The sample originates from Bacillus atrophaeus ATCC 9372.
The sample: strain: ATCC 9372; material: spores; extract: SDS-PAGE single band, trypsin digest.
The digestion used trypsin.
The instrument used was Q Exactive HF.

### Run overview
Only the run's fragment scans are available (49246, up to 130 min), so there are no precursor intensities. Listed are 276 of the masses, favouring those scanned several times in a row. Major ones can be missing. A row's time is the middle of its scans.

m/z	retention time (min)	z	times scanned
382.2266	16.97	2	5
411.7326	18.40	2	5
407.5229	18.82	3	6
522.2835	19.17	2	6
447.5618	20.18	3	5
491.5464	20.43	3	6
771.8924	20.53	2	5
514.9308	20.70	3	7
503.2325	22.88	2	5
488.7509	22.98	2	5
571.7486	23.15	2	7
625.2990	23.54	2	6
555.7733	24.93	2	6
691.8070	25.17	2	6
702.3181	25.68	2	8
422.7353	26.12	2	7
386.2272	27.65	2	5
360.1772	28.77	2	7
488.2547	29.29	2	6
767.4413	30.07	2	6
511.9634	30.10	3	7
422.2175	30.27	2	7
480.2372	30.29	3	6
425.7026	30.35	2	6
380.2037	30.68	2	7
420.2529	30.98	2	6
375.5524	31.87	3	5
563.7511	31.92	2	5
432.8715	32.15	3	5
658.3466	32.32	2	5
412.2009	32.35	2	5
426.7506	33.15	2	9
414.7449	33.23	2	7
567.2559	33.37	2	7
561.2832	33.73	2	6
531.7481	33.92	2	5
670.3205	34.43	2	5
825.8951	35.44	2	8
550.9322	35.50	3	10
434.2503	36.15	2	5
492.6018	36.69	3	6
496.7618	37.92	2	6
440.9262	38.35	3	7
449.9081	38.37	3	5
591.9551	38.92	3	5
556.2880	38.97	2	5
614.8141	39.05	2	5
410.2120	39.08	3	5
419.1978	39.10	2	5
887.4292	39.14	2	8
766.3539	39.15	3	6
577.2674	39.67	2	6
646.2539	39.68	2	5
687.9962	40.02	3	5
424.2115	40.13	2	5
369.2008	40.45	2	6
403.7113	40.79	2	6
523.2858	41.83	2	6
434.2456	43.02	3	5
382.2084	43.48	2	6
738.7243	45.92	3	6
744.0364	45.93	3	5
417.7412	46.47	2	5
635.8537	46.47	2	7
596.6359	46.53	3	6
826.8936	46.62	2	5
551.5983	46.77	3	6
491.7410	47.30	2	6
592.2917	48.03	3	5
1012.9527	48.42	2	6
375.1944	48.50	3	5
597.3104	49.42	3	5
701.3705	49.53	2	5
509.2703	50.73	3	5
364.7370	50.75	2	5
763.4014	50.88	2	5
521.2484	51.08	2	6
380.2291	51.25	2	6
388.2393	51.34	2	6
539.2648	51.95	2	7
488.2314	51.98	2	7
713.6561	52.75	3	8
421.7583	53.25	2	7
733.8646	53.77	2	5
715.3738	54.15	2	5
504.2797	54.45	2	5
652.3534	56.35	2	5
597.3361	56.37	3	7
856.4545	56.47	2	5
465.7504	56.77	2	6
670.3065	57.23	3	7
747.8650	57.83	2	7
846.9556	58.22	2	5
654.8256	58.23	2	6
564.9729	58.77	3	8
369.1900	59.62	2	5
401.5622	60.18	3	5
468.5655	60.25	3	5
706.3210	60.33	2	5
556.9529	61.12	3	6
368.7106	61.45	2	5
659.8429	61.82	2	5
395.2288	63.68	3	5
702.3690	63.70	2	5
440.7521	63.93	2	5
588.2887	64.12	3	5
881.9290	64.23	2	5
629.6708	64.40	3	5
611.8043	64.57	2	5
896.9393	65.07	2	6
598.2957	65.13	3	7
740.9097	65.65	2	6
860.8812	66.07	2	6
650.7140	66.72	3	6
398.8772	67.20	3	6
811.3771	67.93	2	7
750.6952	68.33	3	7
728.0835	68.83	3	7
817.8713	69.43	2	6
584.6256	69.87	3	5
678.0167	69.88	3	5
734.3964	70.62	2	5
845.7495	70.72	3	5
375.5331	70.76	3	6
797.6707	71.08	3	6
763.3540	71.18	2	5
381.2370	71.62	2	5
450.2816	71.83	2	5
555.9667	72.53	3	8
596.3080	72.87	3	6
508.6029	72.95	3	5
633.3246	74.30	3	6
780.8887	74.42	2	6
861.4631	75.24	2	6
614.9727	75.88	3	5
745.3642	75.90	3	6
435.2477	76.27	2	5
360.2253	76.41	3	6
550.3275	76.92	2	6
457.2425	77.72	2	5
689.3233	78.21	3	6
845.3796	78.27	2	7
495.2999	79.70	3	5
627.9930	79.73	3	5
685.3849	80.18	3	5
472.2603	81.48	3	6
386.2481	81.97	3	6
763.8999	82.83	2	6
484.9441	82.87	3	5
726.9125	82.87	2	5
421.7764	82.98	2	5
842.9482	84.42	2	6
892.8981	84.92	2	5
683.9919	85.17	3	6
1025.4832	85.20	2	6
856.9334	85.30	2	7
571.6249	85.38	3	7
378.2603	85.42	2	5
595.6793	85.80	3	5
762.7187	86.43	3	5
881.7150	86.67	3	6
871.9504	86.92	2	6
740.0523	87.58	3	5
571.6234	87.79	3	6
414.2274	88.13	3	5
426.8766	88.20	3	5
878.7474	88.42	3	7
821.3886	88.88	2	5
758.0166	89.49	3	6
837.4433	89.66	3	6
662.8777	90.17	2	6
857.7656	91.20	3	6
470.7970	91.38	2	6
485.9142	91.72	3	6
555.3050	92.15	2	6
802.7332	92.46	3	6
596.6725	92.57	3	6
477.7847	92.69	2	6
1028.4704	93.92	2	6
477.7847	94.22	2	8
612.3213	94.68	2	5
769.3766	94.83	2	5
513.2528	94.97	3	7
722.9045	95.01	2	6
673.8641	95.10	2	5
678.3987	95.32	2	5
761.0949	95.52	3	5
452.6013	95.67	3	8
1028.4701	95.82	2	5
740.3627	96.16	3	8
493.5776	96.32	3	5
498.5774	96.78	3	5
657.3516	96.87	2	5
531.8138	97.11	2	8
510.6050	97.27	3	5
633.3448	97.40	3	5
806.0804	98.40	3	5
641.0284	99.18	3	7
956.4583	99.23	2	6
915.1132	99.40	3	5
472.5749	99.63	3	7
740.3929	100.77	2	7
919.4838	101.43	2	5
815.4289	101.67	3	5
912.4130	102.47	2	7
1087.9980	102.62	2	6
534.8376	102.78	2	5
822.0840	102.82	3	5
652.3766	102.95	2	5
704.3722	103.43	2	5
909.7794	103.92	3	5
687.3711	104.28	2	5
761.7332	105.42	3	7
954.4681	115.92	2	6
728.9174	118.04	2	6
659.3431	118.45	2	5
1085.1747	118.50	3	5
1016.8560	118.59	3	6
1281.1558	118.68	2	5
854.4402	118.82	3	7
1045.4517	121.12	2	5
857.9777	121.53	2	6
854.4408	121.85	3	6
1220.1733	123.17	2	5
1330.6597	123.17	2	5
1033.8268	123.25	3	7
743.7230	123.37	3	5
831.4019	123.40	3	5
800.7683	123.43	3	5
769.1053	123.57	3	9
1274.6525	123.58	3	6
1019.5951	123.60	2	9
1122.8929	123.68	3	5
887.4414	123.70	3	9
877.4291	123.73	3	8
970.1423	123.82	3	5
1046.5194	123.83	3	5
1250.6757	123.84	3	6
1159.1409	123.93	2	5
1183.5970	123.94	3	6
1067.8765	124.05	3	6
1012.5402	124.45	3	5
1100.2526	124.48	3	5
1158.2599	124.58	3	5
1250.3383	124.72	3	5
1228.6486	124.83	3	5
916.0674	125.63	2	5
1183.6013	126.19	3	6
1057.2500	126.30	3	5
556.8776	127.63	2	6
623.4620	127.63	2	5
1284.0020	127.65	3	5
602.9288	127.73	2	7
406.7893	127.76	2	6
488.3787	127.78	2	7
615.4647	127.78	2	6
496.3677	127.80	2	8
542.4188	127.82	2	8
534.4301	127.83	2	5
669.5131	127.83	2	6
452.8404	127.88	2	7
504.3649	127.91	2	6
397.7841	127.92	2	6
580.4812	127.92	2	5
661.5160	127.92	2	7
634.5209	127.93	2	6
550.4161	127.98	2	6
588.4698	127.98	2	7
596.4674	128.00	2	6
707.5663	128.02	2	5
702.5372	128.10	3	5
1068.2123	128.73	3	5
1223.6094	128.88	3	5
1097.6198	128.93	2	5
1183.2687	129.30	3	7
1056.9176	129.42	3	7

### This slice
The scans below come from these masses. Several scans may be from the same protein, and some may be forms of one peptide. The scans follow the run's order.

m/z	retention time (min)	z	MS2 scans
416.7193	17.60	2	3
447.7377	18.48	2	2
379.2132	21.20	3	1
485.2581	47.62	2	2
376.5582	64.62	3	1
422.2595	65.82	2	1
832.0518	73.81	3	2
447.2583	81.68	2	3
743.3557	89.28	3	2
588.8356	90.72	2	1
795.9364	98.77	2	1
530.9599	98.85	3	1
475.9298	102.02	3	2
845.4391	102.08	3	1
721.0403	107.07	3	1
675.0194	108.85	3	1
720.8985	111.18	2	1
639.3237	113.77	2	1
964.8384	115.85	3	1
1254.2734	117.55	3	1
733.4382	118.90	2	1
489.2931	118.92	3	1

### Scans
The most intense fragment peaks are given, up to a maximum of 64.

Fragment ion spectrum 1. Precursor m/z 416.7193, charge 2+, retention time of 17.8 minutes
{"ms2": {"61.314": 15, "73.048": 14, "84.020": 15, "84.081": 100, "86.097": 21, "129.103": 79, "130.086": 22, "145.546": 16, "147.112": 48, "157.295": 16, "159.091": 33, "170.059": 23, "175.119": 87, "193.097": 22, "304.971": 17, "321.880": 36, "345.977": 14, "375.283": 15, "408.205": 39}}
Identified fragments: 84.081: imm K-NH3, 129.103: y1-H2O, 130.086: y1-NH3, 147.112: y1, 408.205: prec-NH3²⁺
Likeliest peptide: KSFAHDK 0.60
Protein: Recombination factor protein RarA (BATR1942_11490, A0ABM5LZA5), if the peptide is right

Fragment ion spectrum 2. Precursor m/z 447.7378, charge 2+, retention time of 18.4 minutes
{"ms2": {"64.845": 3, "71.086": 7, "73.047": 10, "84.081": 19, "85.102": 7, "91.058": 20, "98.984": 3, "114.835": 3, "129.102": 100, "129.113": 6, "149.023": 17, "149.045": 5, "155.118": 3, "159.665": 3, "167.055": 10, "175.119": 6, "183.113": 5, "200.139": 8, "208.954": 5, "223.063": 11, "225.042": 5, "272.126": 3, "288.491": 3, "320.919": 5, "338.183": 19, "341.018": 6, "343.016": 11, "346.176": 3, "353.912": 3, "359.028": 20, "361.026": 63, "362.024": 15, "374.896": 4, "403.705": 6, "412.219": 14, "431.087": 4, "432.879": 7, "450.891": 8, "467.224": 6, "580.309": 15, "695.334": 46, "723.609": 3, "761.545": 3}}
Identified fragments: 84.081: imm K-NH3, 129.113: imm R, 175.119: y1, 183.113: b2-NH3, 200.139: b2, 338.183: y2, 403.705: y6-NH3²⁺, 412.219: y6²⁺, 467.224: y3, 580.309: y4, 695.334: y5
Likeliest peptide: AKDLEYR 0.99
Protein: Acyl-coenzyme A synthetase (BATR1942_12515, A0ABM5LZX6)

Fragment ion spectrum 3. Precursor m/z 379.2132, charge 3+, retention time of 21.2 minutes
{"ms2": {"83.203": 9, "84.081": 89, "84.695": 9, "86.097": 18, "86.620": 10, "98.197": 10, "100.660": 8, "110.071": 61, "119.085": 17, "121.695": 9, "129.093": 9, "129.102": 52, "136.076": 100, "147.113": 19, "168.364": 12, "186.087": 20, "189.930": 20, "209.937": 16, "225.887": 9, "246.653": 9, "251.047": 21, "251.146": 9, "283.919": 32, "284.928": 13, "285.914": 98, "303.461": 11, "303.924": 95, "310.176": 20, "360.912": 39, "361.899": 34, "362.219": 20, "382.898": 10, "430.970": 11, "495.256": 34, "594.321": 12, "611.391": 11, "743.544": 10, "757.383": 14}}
Identified fragments: 84.081: imm K-NH3, 86.097: imm L/I, 110.071: imm H, 129.102: y1-H2O, 136.076: imm Y, 147.113: y1, 310.176: y2, 362.219: b3-NH3, 495.256: y4, 594.321: y5, 757.383: y6
Likeliest peptide: KLHYVGQYK 0.99
Protein: YtkD (BATR1942_13095, A0ABN3ZH54)

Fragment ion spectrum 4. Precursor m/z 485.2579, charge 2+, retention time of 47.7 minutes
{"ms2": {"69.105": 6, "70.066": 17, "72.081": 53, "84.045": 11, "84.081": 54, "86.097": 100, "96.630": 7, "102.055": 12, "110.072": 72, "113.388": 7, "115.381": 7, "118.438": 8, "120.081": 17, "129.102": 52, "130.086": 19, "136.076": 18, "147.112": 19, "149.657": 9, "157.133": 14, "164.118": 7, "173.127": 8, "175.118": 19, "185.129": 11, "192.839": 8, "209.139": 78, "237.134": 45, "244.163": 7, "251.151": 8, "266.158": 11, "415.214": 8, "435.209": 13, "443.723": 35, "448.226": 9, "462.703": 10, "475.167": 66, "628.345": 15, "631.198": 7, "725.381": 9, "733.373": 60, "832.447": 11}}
Identified fragments: 72.081: imm V, 86.097: imm L/I, 110.072: imm H, 175.118: y1, 209.139: a2, 237.134: b2, 733.373: y5, 832.447: y6
Likeliest peptide: HVWVIC(cam)R 0.98
Protein: YtkD (BATR1942_13095, A0ABN3ZH54)

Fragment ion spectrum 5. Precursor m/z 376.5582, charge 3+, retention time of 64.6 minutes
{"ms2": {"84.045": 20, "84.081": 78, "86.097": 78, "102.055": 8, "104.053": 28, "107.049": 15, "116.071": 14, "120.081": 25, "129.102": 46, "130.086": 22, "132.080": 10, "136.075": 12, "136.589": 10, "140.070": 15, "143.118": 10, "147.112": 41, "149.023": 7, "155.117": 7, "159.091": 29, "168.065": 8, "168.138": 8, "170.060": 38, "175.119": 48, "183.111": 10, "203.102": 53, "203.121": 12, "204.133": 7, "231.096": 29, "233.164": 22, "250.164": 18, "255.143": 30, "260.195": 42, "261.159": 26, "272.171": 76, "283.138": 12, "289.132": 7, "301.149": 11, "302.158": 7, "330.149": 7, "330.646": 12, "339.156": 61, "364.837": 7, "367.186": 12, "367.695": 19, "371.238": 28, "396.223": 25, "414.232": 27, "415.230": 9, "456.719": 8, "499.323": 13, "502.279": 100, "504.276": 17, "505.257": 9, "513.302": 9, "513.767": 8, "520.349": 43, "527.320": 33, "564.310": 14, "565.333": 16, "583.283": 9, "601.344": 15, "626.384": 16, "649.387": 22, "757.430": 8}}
Identified fragments: 84.081: imm K-NH3, 86.097: imm L/I, 104.053: imm M, 136.589: y2²⁺, 175.119: y1, 255.143: y2-NH3, 272.171: y2, 283.138: b3-H2O, 301.149: b3, 371.238: y3, 396.223: b4-H2O, 414.232: b4, 499.323: a5, 502.279: y4, 527.320: b5, 601.344: y5, 626.384: b6, 757.430: b7
Likeliest peptide: GDKLIVMVPR 0.99
Protein: Acyl-coenzyme A synthetase (BATR1942_12515, A0ABM5LZX6)

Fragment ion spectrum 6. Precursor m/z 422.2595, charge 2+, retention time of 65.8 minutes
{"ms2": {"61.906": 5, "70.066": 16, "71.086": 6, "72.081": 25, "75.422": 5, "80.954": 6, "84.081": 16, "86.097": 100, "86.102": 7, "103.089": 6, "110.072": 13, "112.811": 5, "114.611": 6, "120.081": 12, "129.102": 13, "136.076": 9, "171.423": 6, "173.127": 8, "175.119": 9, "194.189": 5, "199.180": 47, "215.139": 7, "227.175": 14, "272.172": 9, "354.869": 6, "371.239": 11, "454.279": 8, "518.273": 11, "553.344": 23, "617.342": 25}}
Compared with scan 5, this peptide measures about 284.15 Da lighter. Shared peaks include scan 5's y1, y2 and y3.
Identified fragments: 70.066: imm P, 72.081: imm V, 86.097: imm L/I, 175.119: y1, 199.180: a2, 227.175: b2, 272.172: y2, 371.239: y3, 454.279: y4-CH4SO, 518.273: y4, 553.344: y5-CH4SO, 617.342: y5
Likeliest peptide: LIVM(ox)VPR 0.99
Protein: Acyl-coenzyme A synthetase (BATR1942_12515, A0ABM5LZX6)

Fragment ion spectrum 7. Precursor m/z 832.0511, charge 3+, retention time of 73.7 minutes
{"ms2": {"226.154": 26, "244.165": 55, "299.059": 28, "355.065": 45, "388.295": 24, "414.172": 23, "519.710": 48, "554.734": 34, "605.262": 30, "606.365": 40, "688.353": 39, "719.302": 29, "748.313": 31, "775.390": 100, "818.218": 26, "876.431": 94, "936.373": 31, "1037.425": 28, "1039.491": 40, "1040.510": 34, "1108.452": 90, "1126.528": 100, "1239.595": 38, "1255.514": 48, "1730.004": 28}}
Identified fragments: 226.154: y2-H2O, 244.165: y2, 554.734: b10²⁺, 688.353: y7, 719.302: b13-H2O²⁺, 775.390: y8, 876.431: y9, 1037.425: b9, 1039.491: y10, 1108.452: b10, 1126.528: y11, 1239.595: y12, 1255.514: b11
Likeliest peptide: TADTTREDM(ox)AFLSYTSGTTGQPK 0.90
Protein: Acyl-coenzyme A synthetase (BATR1942_12515, A0ABM5LZX6)

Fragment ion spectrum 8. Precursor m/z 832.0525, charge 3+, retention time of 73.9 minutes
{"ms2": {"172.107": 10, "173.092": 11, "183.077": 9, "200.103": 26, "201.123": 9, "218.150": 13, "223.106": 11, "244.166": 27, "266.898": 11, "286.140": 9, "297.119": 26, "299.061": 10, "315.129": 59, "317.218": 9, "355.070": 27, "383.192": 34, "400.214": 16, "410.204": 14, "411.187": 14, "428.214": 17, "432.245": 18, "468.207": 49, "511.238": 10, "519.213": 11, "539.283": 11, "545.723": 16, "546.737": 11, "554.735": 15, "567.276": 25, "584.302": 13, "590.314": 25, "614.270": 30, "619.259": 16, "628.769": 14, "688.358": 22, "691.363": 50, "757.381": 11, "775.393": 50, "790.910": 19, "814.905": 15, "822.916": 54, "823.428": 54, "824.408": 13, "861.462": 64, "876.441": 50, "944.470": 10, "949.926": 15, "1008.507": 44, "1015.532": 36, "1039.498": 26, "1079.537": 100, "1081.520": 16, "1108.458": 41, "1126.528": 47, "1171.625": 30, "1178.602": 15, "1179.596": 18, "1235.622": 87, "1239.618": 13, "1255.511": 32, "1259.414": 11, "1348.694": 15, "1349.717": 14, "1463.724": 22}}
The same precursor as scan 7 and at about the same time. Recurring here: that scan's b11, y2, y7, y8, y9, y10, y11 and y12.
Identified fragments: 173.092: b2, 244.166: y2, 519.213: b9²⁺, 545.723: b10-H2O²⁺, 554.735: b10²⁺, 619.259: b11-H2O²⁺, 688.358: y7, 757.381: y8-H2O, 775.393: y8, 876.441: y9, 1039.498: y10, 1108.458: b10, 1126.528: y11, 1239.618: y12, 1255.511: b11
Likeliest peptide: TADTTREDM(ox)AFLSYTSGTTGQPK 0.90
Protein: Acyl-coenzyme A synthetase (BATR1942_12515, A0ABM5LZX6)
Apparently also in the isolation window: QADIGVAM(ox)GITGTDVAK [z=2] - 200.103: b2, 218.150: y2, 315.129: b3, 317.218: y3, 428.214: b4, 432.245: y4, 584.302: b6, 590.314: y6, 691.363: y7, 861.462: y9, 1008.507: y10, 1079.537: y11, 1178.602: y12, 1235.622: y13

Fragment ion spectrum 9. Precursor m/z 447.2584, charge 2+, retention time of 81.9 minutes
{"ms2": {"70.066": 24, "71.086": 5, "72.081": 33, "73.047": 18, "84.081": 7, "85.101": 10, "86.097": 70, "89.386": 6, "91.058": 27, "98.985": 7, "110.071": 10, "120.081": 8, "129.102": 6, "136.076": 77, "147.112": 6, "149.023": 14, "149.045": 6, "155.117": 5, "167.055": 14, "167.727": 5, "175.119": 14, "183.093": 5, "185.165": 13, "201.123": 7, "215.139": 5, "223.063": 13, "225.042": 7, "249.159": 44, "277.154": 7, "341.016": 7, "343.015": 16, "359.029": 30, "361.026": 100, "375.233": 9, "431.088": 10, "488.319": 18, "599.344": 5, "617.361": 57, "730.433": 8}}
Identified fragments: 86.097: imm L/I, 136.076: imm Y, 175.119: y1, 201.123: int LS, 249.159: a2, 277.154: b2, 375.233: y3, 488.319: y4, 599.344: y5-H2O, 617.361: y5, 730.433: y6
Likeliest peptide: YLELLSR 0.99
Protein: Acyl-coenzyme A synthetase (BATR1942_12515, A0ABM5LZX6)

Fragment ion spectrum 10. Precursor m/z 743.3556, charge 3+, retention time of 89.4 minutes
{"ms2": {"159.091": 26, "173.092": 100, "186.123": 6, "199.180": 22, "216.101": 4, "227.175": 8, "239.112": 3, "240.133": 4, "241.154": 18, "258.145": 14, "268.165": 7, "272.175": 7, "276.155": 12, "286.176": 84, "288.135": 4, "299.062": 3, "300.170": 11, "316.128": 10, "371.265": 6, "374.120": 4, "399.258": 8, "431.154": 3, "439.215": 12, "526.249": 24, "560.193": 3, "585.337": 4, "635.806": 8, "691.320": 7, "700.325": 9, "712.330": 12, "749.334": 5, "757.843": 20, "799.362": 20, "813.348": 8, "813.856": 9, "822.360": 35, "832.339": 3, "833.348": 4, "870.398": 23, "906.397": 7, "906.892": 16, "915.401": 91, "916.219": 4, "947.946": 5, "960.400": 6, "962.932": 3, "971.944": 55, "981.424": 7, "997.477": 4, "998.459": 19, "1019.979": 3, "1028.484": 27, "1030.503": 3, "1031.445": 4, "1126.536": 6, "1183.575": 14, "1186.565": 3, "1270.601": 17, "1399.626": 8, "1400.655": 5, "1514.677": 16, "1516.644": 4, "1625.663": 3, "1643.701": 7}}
Identified fragments: 159.091: imm W, 173.092: b2, 186.123: int GK, 199.180: int LL-CO, 227.175: int LL, 258.145: y2-H2O, 268.165: b3-H2O, 272.175: int LW-CO, 276.155: y2, 286.176: b3, 288.135: int WE-CO, 300.170: int LW, 316.128: int WE, 371.265: a4, 374.120: int EDE, 399.258: b4, 431.154: int WED, 439.215: y3, 526.249: y4, 585.337: b5, 635.806: y11²⁺, 691.320: y12-H2O²⁺, 700.325: y12²⁺, 712.330: y5, 749.334: y13-NH3²⁺, 757.843: y13²⁺, 799.362: y6, 813.348: y14-H2O²⁺, 813.856: y14-NH3²⁺, 822.360: y14²⁺, 870.398: y7, 906.397: y15-H2O²⁺, 906.892: y15-NH3²⁺, 915.401: y15²⁺, 962.932: y16-H2O²⁺, 971.944: y16²⁺, 981.424: y8-NH3, 998.459: y8, 1019.979: y17-NH3²⁺, 1028.484: y17²⁺, 1183.575: y10, 1270.601: y11, 1514.677: y13, 1643.701: y14
Likeliest peptide: TALLWEDESGKQASWSYEK 0.99
Protein: Acyl-coenzyme A synthetase (BATR1942_12515, A0ABM5LZX6)

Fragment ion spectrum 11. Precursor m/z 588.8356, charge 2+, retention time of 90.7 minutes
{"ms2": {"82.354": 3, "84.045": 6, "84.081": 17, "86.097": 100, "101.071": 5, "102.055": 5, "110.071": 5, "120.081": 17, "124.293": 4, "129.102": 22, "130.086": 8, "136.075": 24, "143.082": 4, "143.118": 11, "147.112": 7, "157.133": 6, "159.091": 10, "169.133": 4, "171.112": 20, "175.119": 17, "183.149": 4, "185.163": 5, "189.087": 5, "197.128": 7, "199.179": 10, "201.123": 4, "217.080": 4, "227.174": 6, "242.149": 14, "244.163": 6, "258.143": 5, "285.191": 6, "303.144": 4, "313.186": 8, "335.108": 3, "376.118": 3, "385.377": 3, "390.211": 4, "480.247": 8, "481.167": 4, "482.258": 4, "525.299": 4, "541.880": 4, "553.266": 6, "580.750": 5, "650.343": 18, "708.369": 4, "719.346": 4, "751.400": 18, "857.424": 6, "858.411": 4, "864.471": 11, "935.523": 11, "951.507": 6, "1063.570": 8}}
Identified fragments: 84.045: imm E-H2O, 84.081: imm K-NH3, 86.097: imm L/I, 102.055: imm E, 120.081: imm F, 129.102: y1-H2O, 130.086: y1-NH3, 143.082: int AA, 143.118: a2, 147.112: y1, 171.112: b2, 242.149: b3, 258.143: y2-H2O, 285.191: a4, 313.186: b4, 480.247: y4, 650.343: y6, 751.400: y7, 864.471: y8, 935.523: y9, 1063.570: y11
Likeliest peptide: IGAALTGLGFEK 0.99
Protein: Acyl-coenzyme A synthetase (BATR1942_12515, A0ABM5LZX6)

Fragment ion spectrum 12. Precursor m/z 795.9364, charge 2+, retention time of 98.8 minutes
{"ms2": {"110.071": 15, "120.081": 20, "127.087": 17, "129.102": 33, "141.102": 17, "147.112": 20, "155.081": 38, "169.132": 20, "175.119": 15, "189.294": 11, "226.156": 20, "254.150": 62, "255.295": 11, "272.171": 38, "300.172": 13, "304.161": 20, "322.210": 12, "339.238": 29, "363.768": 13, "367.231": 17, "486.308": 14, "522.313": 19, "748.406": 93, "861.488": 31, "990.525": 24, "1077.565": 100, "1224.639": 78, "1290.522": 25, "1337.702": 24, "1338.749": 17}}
Identified fragments: 110.071: imm H, 120.081: imm F, 127.087: a2, 155.081: b2, 175.119: y1, 226.156: a3, 254.150: b3, 272.171: y2, 339.238: a4, 367.231: b4, 522.313: y4, 748.406: y6, 861.488: y7, 990.525: y8, 1077.565: y9, 1224.639: y10, 1337.702: y11
Likeliest peptide: GPVLFSELPEHLPR 0.99
Protein: YtkD (BATR1942_13095, A0ABN3ZH54)

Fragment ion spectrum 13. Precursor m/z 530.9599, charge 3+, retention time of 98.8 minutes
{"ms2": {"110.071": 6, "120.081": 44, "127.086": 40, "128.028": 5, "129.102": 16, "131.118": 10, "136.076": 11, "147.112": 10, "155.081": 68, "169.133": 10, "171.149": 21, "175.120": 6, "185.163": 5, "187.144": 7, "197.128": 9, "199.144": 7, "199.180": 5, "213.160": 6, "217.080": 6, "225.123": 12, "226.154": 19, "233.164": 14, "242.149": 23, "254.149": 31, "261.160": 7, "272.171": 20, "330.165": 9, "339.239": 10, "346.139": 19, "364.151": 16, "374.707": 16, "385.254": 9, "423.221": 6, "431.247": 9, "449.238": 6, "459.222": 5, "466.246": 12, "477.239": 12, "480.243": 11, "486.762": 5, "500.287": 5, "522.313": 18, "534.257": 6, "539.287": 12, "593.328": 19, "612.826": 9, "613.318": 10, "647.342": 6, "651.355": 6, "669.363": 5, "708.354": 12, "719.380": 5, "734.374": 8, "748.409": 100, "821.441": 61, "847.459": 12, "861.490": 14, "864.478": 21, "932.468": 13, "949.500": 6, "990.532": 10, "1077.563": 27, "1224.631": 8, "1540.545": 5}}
Same neutral mass as scan 12, in a different charge state and at about the same time. The peaks in common include that scan's y1, y2, y4, y6, y7, y8, y9 and y10.
Identified fragments: 110.071: imm H, 120.081: imm F, 127.086: a2, 155.081: b2, 169.133: int PV-CO, 175.120: y1, 185.163: int VL-CO, 197.128: int PV, 213.160: int VL, 217.080: int SE, 226.154: a3, 233.164: int LF-CO, 254.149: b3, 261.160: int LF, 272.171: y2, 330.165: int SEL, 346.139: int FSE-H2O, 364.151: int FSE, 374.707: y6²⁺, 385.254: y3, 431.247: y7²⁺, 486.762: y8-H2O²⁺, 522.313: y4, 539.287: y9²⁺, 612.826: y10²⁺, 651.355: y5, 669.363: y11²⁺, 748.409: y6, 861.490: y7, 990.532: y8, 1077.563: y9, 1224.631: y10
Likeliest peptide: GPVLFSELPEHLPR 0.99
Protein: YtkD (BATR1942_13095, A0ABN3ZH54)

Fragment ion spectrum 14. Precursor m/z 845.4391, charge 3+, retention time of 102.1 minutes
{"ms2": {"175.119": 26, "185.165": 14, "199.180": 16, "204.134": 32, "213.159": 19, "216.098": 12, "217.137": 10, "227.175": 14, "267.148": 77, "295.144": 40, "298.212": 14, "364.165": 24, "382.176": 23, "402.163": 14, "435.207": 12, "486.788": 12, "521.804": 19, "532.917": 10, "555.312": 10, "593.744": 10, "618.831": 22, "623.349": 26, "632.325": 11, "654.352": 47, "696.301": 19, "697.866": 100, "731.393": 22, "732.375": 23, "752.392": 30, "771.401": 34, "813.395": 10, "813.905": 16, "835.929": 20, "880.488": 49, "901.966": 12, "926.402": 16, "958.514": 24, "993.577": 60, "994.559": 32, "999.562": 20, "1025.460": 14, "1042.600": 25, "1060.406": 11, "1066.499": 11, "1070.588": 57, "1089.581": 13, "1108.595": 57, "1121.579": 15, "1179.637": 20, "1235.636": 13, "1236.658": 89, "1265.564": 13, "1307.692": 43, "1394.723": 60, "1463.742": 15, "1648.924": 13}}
Identified fragments: 217.137: a2, 298.212: int LIA, 632.325: y5, 697.866: b12-H2O²⁺, 731.393: y6, 732.375: y12²⁺, 901.966: b15²⁺, 958.514: y8, 999.562: b8, 1042.600: a9, 1070.588: b9, 1121.579: y9, 1235.636: y10, 1394.723: b12-H2O, 1463.742: y12
Likeliest peptide: MLKREDLIAPMNYNLVNEIEK picked at isotope +1 0.75
Protein: Acyl-coenzyme A synthetase (BATR1942_12515, A0ABM5LZX6), if the peptide is right

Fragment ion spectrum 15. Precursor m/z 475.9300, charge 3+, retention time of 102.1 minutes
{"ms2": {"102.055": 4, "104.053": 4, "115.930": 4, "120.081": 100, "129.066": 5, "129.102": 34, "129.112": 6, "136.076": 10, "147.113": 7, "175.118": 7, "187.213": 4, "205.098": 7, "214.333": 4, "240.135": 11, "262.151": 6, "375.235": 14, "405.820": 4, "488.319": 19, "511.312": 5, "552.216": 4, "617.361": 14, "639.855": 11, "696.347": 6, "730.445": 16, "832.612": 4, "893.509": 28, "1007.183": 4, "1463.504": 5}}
Relative to scan 9, the neutral mass is about 532.27 Da heavier. Shared peaks include that scan's y1, y3, y4, y5 and y6.
Identified fragments: 102.055: imm E, 120.081: imm F, 129.066: int GA, 129.112: imm R, 136.076: imm Y, 175.118: y1, 205.098: b2, 262.151: y2, 375.235: y3, 488.319: y4, 511.312: y8²⁺, 617.361: y5, 639.855: y11²⁺, 730.445: y6, 893.509: y7
Likeliest peptide: FGAEKYLELLSR 0.99
Protein: Acyl-coenzyme A synthetase (BATR1942_12515, A0ABM5LZX6)

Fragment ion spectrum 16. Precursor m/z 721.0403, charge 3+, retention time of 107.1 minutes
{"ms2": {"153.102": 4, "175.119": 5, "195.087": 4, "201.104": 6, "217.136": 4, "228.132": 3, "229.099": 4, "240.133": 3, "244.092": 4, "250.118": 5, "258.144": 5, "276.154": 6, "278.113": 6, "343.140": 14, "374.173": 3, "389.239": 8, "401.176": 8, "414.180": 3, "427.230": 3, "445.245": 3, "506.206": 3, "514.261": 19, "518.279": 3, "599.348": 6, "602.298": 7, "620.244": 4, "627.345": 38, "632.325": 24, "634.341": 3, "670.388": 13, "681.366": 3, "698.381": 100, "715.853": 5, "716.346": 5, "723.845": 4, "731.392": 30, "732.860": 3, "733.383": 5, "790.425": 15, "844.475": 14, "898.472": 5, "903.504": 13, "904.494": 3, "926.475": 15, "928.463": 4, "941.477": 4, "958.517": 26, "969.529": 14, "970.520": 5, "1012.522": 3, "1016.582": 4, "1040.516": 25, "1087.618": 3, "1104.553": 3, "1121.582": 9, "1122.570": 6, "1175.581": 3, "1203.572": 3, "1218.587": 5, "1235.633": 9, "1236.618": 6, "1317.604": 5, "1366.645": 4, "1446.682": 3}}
Identified fragments: 201.104: int PM-CO, 228.132: int NL, 229.099: int PM, 244.092: int NE, 250.118: int NY-CO, 258.144: y2-H2O, 276.154: y2, 278.113: int NY, 343.140: int PMN, 389.239: y3, 401.176: b3, 414.180: int APMN, 506.206: int PMNY, 514.261: b4, 518.279: y4, 599.348: a5, 602.298: b10²⁺, 620.244: int PMNYN, 627.345: b5, 632.325: y5, 670.388: a6, 698.381: b6, 715.853: b12²⁺, 723.845: y12-NH3²⁺, 731.392: y6, 844.475: y7, 926.475: b8, 958.517: y8, 1012.522: a9, 1040.516: b9, 1104.553: y9-NH3, 1121.582: y9, 1175.581: a10, 1203.572: b10, 1218.587: y10-NH3, 1235.633: y10, 1446.682: y12-NH3
Likeliest peptide: REDLIAPMNYNLVNEIEK 0.99
Protein: Acyl-coenzyme A synthetase (BATR1942_12515, A0ABM5LZX6)
Apparently also in the isolation window: LGANAILGVSMAVAR [z=2] - 175.119: y1, 427.230: b5, 790.425: y8, 903.504: y9, 1016.582: y10

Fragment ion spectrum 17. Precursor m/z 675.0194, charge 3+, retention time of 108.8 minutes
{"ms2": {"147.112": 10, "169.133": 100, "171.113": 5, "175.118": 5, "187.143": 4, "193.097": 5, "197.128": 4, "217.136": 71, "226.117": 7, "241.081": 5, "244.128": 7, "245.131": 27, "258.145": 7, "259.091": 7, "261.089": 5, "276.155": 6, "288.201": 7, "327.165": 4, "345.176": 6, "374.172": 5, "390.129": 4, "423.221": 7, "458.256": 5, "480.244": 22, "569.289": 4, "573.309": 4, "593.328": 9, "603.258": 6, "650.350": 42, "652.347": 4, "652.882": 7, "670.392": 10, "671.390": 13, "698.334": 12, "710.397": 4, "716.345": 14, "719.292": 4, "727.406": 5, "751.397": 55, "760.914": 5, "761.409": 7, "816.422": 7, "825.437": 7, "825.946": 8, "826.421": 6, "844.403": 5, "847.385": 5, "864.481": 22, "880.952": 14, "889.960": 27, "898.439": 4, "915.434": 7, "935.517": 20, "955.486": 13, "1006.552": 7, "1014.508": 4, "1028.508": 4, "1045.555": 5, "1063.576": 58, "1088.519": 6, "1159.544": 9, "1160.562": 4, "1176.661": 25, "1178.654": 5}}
Relative to scan 11, the neutral mass is about 846.38 Da heavier. Shared peaks include scan 11's y1, y4, y6, y7, y8, y9 and y11. Moved by the same mass: scan 11's b3 to 1088.519 (b10 here).
Identified fragments: 147.112: y1, 171.113: int IG, 217.136: a2, 241.081: int EE-H2O, 244.128: int DK, 245.131: b2, 258.145: y2-H2O, 259.091: int EE, 261.089: int ME, 276.155: y2, 327.165: int TDK-H2O, 345.176: int TDK, 374.172: b3, 423.221: y3, 480.244: y4, 593.328: y5, 650.350: y6, 652.882: y13²⁺, 710.397: y14²⁺, 719.292: b6, 751.397: y7, 760.914: y15²⁺, 761.409: y15²⁺ iso1, 825.437: y16²⁺, 847.385: b7, 864.481: y8, 880.952: y17-H2O²⁺, 889.960: y17²⁺, 935.517: y9, 955.486: y18²⁺, 1006.552: y10, 1063.576: y11, 1088.519: b10, 1176.661: y12
Likeliest peptide: LMEETDKIGAALTGLGFEK 0.99
Protein: Acyl-coenzyme A synthetase (BATR1942_12515, A0ABM5LZX6)

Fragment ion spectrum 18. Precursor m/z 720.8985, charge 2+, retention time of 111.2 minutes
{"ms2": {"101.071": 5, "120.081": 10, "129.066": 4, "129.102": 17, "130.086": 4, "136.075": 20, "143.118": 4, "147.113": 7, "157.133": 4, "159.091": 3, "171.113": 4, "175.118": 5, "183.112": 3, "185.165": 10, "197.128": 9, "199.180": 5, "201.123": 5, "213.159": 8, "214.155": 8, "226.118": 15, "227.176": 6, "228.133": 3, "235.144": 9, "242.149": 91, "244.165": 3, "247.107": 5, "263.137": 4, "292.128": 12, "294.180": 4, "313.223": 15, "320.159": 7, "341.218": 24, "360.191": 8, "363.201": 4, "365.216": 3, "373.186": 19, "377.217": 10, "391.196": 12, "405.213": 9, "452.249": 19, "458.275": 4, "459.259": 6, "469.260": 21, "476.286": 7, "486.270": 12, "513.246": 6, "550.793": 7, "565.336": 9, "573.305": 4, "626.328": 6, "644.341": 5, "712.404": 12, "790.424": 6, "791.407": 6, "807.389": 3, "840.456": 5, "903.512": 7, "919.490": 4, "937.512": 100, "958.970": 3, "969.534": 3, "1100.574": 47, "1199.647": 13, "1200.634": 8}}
Identified fragments: 101.071: a2, 120.081: imm F, 129.066: b2, 129.102: y1-H2O, 130.086: y1-NH3, 136.075: imm Y, 147.113: y1, 183.112: int IS-H2O, 185.165: int IV-CO, 201.123: int IS, 213.159: int IV, 214.155: a3, 226.118: int PQ, 235.144: int VY-CO, 242.149: b3, 263.137: int VY, 294.180: y2, 313.223: a4, 341.218: b4, 360.191: int VYP, 365.216: y3, 373.186: int PQF, 452.249: y4, 469.260: y8²⁺, 486.270: b5-H2O, 550.793: y9²⁺, 565.336: y5, 573.305: int PQFIS, 644.341: int PQFISA, 712.404: y6, 840.456: y7, 937.512: y8, 1100.574: y9, 1199.647: y10
Likeliest peptide: GAIVYPQFISAFK 0.99
Protein: Acyl-coenzyme A synthetase (BATR1942_12515, A0ABM5LZX6)

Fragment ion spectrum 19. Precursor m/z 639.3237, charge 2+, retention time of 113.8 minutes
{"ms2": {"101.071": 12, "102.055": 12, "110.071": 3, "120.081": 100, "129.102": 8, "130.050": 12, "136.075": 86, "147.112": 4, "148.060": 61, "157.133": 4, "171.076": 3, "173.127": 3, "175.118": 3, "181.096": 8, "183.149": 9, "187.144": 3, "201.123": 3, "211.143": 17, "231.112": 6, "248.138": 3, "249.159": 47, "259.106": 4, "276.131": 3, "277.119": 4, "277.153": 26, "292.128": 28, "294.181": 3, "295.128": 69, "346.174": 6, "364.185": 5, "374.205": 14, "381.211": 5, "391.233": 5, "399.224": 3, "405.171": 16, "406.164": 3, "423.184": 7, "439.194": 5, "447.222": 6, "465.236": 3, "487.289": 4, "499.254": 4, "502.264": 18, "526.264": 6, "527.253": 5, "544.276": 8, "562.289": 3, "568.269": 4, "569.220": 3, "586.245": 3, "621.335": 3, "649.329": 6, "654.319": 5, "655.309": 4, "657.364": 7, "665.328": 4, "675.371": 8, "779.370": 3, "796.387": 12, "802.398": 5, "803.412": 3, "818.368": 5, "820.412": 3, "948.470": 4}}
Identified fragments: -
Likeliest peptide: unassigned

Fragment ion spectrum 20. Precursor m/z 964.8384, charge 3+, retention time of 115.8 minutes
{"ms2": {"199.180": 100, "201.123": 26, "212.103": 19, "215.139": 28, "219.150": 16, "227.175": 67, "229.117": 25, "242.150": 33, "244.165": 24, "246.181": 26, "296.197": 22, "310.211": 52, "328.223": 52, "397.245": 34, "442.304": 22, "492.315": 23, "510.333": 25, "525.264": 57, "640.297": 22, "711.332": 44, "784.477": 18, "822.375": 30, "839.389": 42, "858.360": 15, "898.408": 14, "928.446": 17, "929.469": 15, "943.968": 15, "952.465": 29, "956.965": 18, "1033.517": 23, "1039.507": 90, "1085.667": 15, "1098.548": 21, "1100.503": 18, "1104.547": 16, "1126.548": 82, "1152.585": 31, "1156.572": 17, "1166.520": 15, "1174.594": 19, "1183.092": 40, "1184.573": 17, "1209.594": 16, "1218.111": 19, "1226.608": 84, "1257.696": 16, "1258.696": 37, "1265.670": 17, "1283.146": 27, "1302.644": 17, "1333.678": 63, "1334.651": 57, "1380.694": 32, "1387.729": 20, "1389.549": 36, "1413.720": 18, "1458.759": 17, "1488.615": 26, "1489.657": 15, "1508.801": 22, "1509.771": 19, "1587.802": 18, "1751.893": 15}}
Identified fragments: 199.180: a2, 201.123: int LS, 215.139: int IT, 227.175: b2, 229.117: int DL, 242.150: int IQ, 310.211: b3-H2O, 328.223: b3, 510.333: b5-H2O, 525.264: y5, 640.297: y6, 711.332: y7, 822.375: y8-NH3, 839.389: y8, 952.465: y9, 1033.517: y19²⁺, 1039.507: y10, 1126.548: y21²⁺, 1152.585: y11, 1174.594: y22-NH3²⁺, 1183.092: y22²⁺, 1218.111: y23-NH3²⁺, 1226.608: y23²⁺, 1265.670: y12, 1283.146: y24²⁺, 1333.678: y25²⁺, 1380.694: y13, 1508.801: y14, 1751.893: y16
Likeliest peptide: LITLSIGENEAGWKDLLSIQADGSSFK 0.99
Protein: Acyl-coenzyme A synthetase (BATR1942_12515, A0ABM5LZX6)

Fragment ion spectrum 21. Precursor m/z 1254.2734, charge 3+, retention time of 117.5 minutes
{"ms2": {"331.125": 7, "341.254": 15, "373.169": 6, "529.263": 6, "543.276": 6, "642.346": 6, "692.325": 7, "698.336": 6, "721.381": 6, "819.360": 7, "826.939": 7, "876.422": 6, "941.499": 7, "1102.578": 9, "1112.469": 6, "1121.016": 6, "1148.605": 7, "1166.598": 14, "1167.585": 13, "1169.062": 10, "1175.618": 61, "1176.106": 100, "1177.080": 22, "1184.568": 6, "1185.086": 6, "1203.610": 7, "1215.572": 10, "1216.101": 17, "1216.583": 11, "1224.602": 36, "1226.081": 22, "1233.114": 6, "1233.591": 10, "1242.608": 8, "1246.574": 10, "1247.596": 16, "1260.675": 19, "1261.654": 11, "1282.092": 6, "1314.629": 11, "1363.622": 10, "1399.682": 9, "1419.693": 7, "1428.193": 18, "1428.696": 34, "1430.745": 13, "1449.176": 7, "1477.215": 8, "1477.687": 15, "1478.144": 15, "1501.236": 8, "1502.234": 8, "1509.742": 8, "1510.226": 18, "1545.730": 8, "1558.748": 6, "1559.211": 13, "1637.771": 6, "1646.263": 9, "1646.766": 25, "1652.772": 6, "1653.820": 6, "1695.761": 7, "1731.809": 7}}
Identified fragments: -
Likeliest peptide: none found

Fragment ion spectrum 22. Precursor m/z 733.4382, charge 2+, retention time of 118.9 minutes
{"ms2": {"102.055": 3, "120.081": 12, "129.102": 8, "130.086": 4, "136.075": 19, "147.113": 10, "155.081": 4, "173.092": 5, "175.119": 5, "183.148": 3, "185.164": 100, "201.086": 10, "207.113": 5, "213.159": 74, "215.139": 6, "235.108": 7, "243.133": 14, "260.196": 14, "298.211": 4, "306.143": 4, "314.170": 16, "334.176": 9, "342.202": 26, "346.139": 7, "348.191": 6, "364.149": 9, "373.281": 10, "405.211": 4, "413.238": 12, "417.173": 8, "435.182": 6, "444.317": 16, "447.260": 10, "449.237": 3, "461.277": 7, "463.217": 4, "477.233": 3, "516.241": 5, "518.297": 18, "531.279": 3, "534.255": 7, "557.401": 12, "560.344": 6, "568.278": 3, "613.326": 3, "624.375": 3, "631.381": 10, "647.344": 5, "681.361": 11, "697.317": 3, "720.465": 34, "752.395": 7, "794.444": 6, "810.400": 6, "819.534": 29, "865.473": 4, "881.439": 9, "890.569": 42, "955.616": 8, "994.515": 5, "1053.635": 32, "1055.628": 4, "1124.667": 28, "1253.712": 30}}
Identified fragments: 102.055: imm E, 129.102: y1-H2O, 130.086: y1-NH3, 136.075: imm Y, 147.113: y1, 173.092: int EA-CO, 185.164: a2, 201.086: int EA, 207.113: int AY-CO, 213.159: b2, 215.139: int LE-CO, 235.108: int AY, 243.133: int LE, 260.196: y2, 298.211: int LAI, 306.143: int AYA, 314.170: int LEA, 334.176: int YAV, 342.202: b3, 346.139: int EAY-H2O, 348.191: int YLA, 364.149: int EAY, 373.281: y3, 405.211: int AYAV, 413.238: b4, 444.317: y4, 447.260: int AVYL, 461.277: int YLAI, 477.233: int LEAY, 557.401: y5, 647.344: b6, 720.465: y6, 819.534: y7, 890.569: y8, 1053.635: y9, 1124.667: y10, 1253.712: y11
Likeliest peptide: VLEAYAVYLAILK 0.99
Protein: Acyl-coenzyme A synthetase (BATR1942_12515, A0ABM5LZX6)

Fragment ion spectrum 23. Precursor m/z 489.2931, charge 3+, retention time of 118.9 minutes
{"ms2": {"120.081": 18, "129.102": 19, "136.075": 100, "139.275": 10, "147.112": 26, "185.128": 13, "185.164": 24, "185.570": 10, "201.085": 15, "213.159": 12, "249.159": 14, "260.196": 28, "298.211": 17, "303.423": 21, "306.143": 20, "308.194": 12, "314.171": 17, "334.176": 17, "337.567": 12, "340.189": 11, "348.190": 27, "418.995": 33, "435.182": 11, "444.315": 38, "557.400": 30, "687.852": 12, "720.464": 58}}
Same neutral mass as scan 22, in a different charge state and at about the same time. The peaks in common include that scan's b2, y1, y2, y4, y5 and y6.
Identified fragments: 129.102: y1-H2O, 136.075: imm Y, 147.112: y1, 185.128: int LA, 185.164: a2, 201.085: int EA, 213.159: b2, 260.196: y2, 298.211: int LAI, 306.143: int AYA, 314.171: int LEA, 334.176: int YAV, 348.190: int YLA, 435.182: int EAYA, 444.315: y4, 557.400: y5, 720.464: y6
Likeliest peptide: VLEAYAVYLAILK 0.99
Protein: Acyl-coenzyme A synthetase (BATR1942_12515, A0ABM5LZX6)

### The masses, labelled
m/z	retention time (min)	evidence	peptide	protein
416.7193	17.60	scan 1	KSFAHDK (uncertain)	Recombination factor protein RarA (A0ABM5LZA5), if the peptide is right
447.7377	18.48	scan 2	AKDLEYR	Acyl-coenzyme A synthetase (A0ABM5LZX6)
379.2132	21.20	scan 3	KLHYVGQYK	YtkD (A0ABN3ZH54)
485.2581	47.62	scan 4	HVWVIC(cam)R	YtkD (A0ABN3ZH54)
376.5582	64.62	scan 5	GDKLIVMVPR	Acyl-coenzyme A synthetase (A0ABM5LZX6)
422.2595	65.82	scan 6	LIVM(ox)VPR	Acyl-coenzyme A synthetase (A0ABM5LZX6)
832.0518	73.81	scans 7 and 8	TADTTREDM(ox)AFLSYTSGTTGQPK	Acyl-coenzyme A synthetase (A0ABM5LZX6)
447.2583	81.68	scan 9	YLELLSR	Acyl-coenzyme A synthetase (A0ABM5LZX6)
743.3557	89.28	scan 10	TALLWEDESGKQASWSYEK	Acyl-coenzyme A synthetase (A0ABM5LZX6)
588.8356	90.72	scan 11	IGAALTGLGFEK	Acyl-coenzyme A synthetase (A0ABM5LZX6)
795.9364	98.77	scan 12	GPVLFSELPEHLPR	YtkD (A0ABN3ZH54)
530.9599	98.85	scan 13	GPVLFSELPEHLPR	YtkD (A0ABN3ZH54)
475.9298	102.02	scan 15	FGAEKYLELLSR	Acyl-coenzyme A synthetase (A0ABM5LZX6)
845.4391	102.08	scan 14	MLKREDLIAPMNYNLVNEIEK picked at isotope +1 (uncertain)	Acyl-coenzyme A synthetase (A0ABM5LZX6), if the peptide is right
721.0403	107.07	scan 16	REDLIAPMNYNLVNEIEK	Acyl-coenzyme A synthetase (A0ABM5LZX6)
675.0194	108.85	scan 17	LMEETDKIGAALTGLGFEK	Acyl-coenzyme A synthetase (A0ABM5LZX6)
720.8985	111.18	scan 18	GAIVYPQFISAFK	Acyl-coenzyme A synthetase (A0ABM5LZX6)
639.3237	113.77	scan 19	unknown	-
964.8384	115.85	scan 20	LITLSIGENEAGWKDLLSIQADGSSFK	Acyl-coenzyme A synthetase (A0ABM5LZX6)
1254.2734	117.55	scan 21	unknown	-
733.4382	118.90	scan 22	VLEAYAVYLAILK	Acyl-coenzyme A synthetase (A0ABM5LZX6)
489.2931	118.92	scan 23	VLEAYAVYLAILK	Acyl-coenzyme A synthetase (A0ABM5LZX6)

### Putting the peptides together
- Scans 2, 5, 6, 7, 8, 9, 10, 11, 15, 16, 17, 18, 20, 22 and 23: 13 peptides of Acyl-coenzyme A synthetase (BATR1942_12515, A0ABM5LZX6). These scans cover residues 4-21, 29-89, 103-109, 117-129, 137-186 and 248-259 of its 531 residues. Scan 14 may belong here too.
- Scans 3, 4, 12 and 13: 3 peptides of YtkD (BATR1942_13095, A0ABN3ZH54). These scans cover residues 27-33, 79-87 and 118-131 of its 158 residues.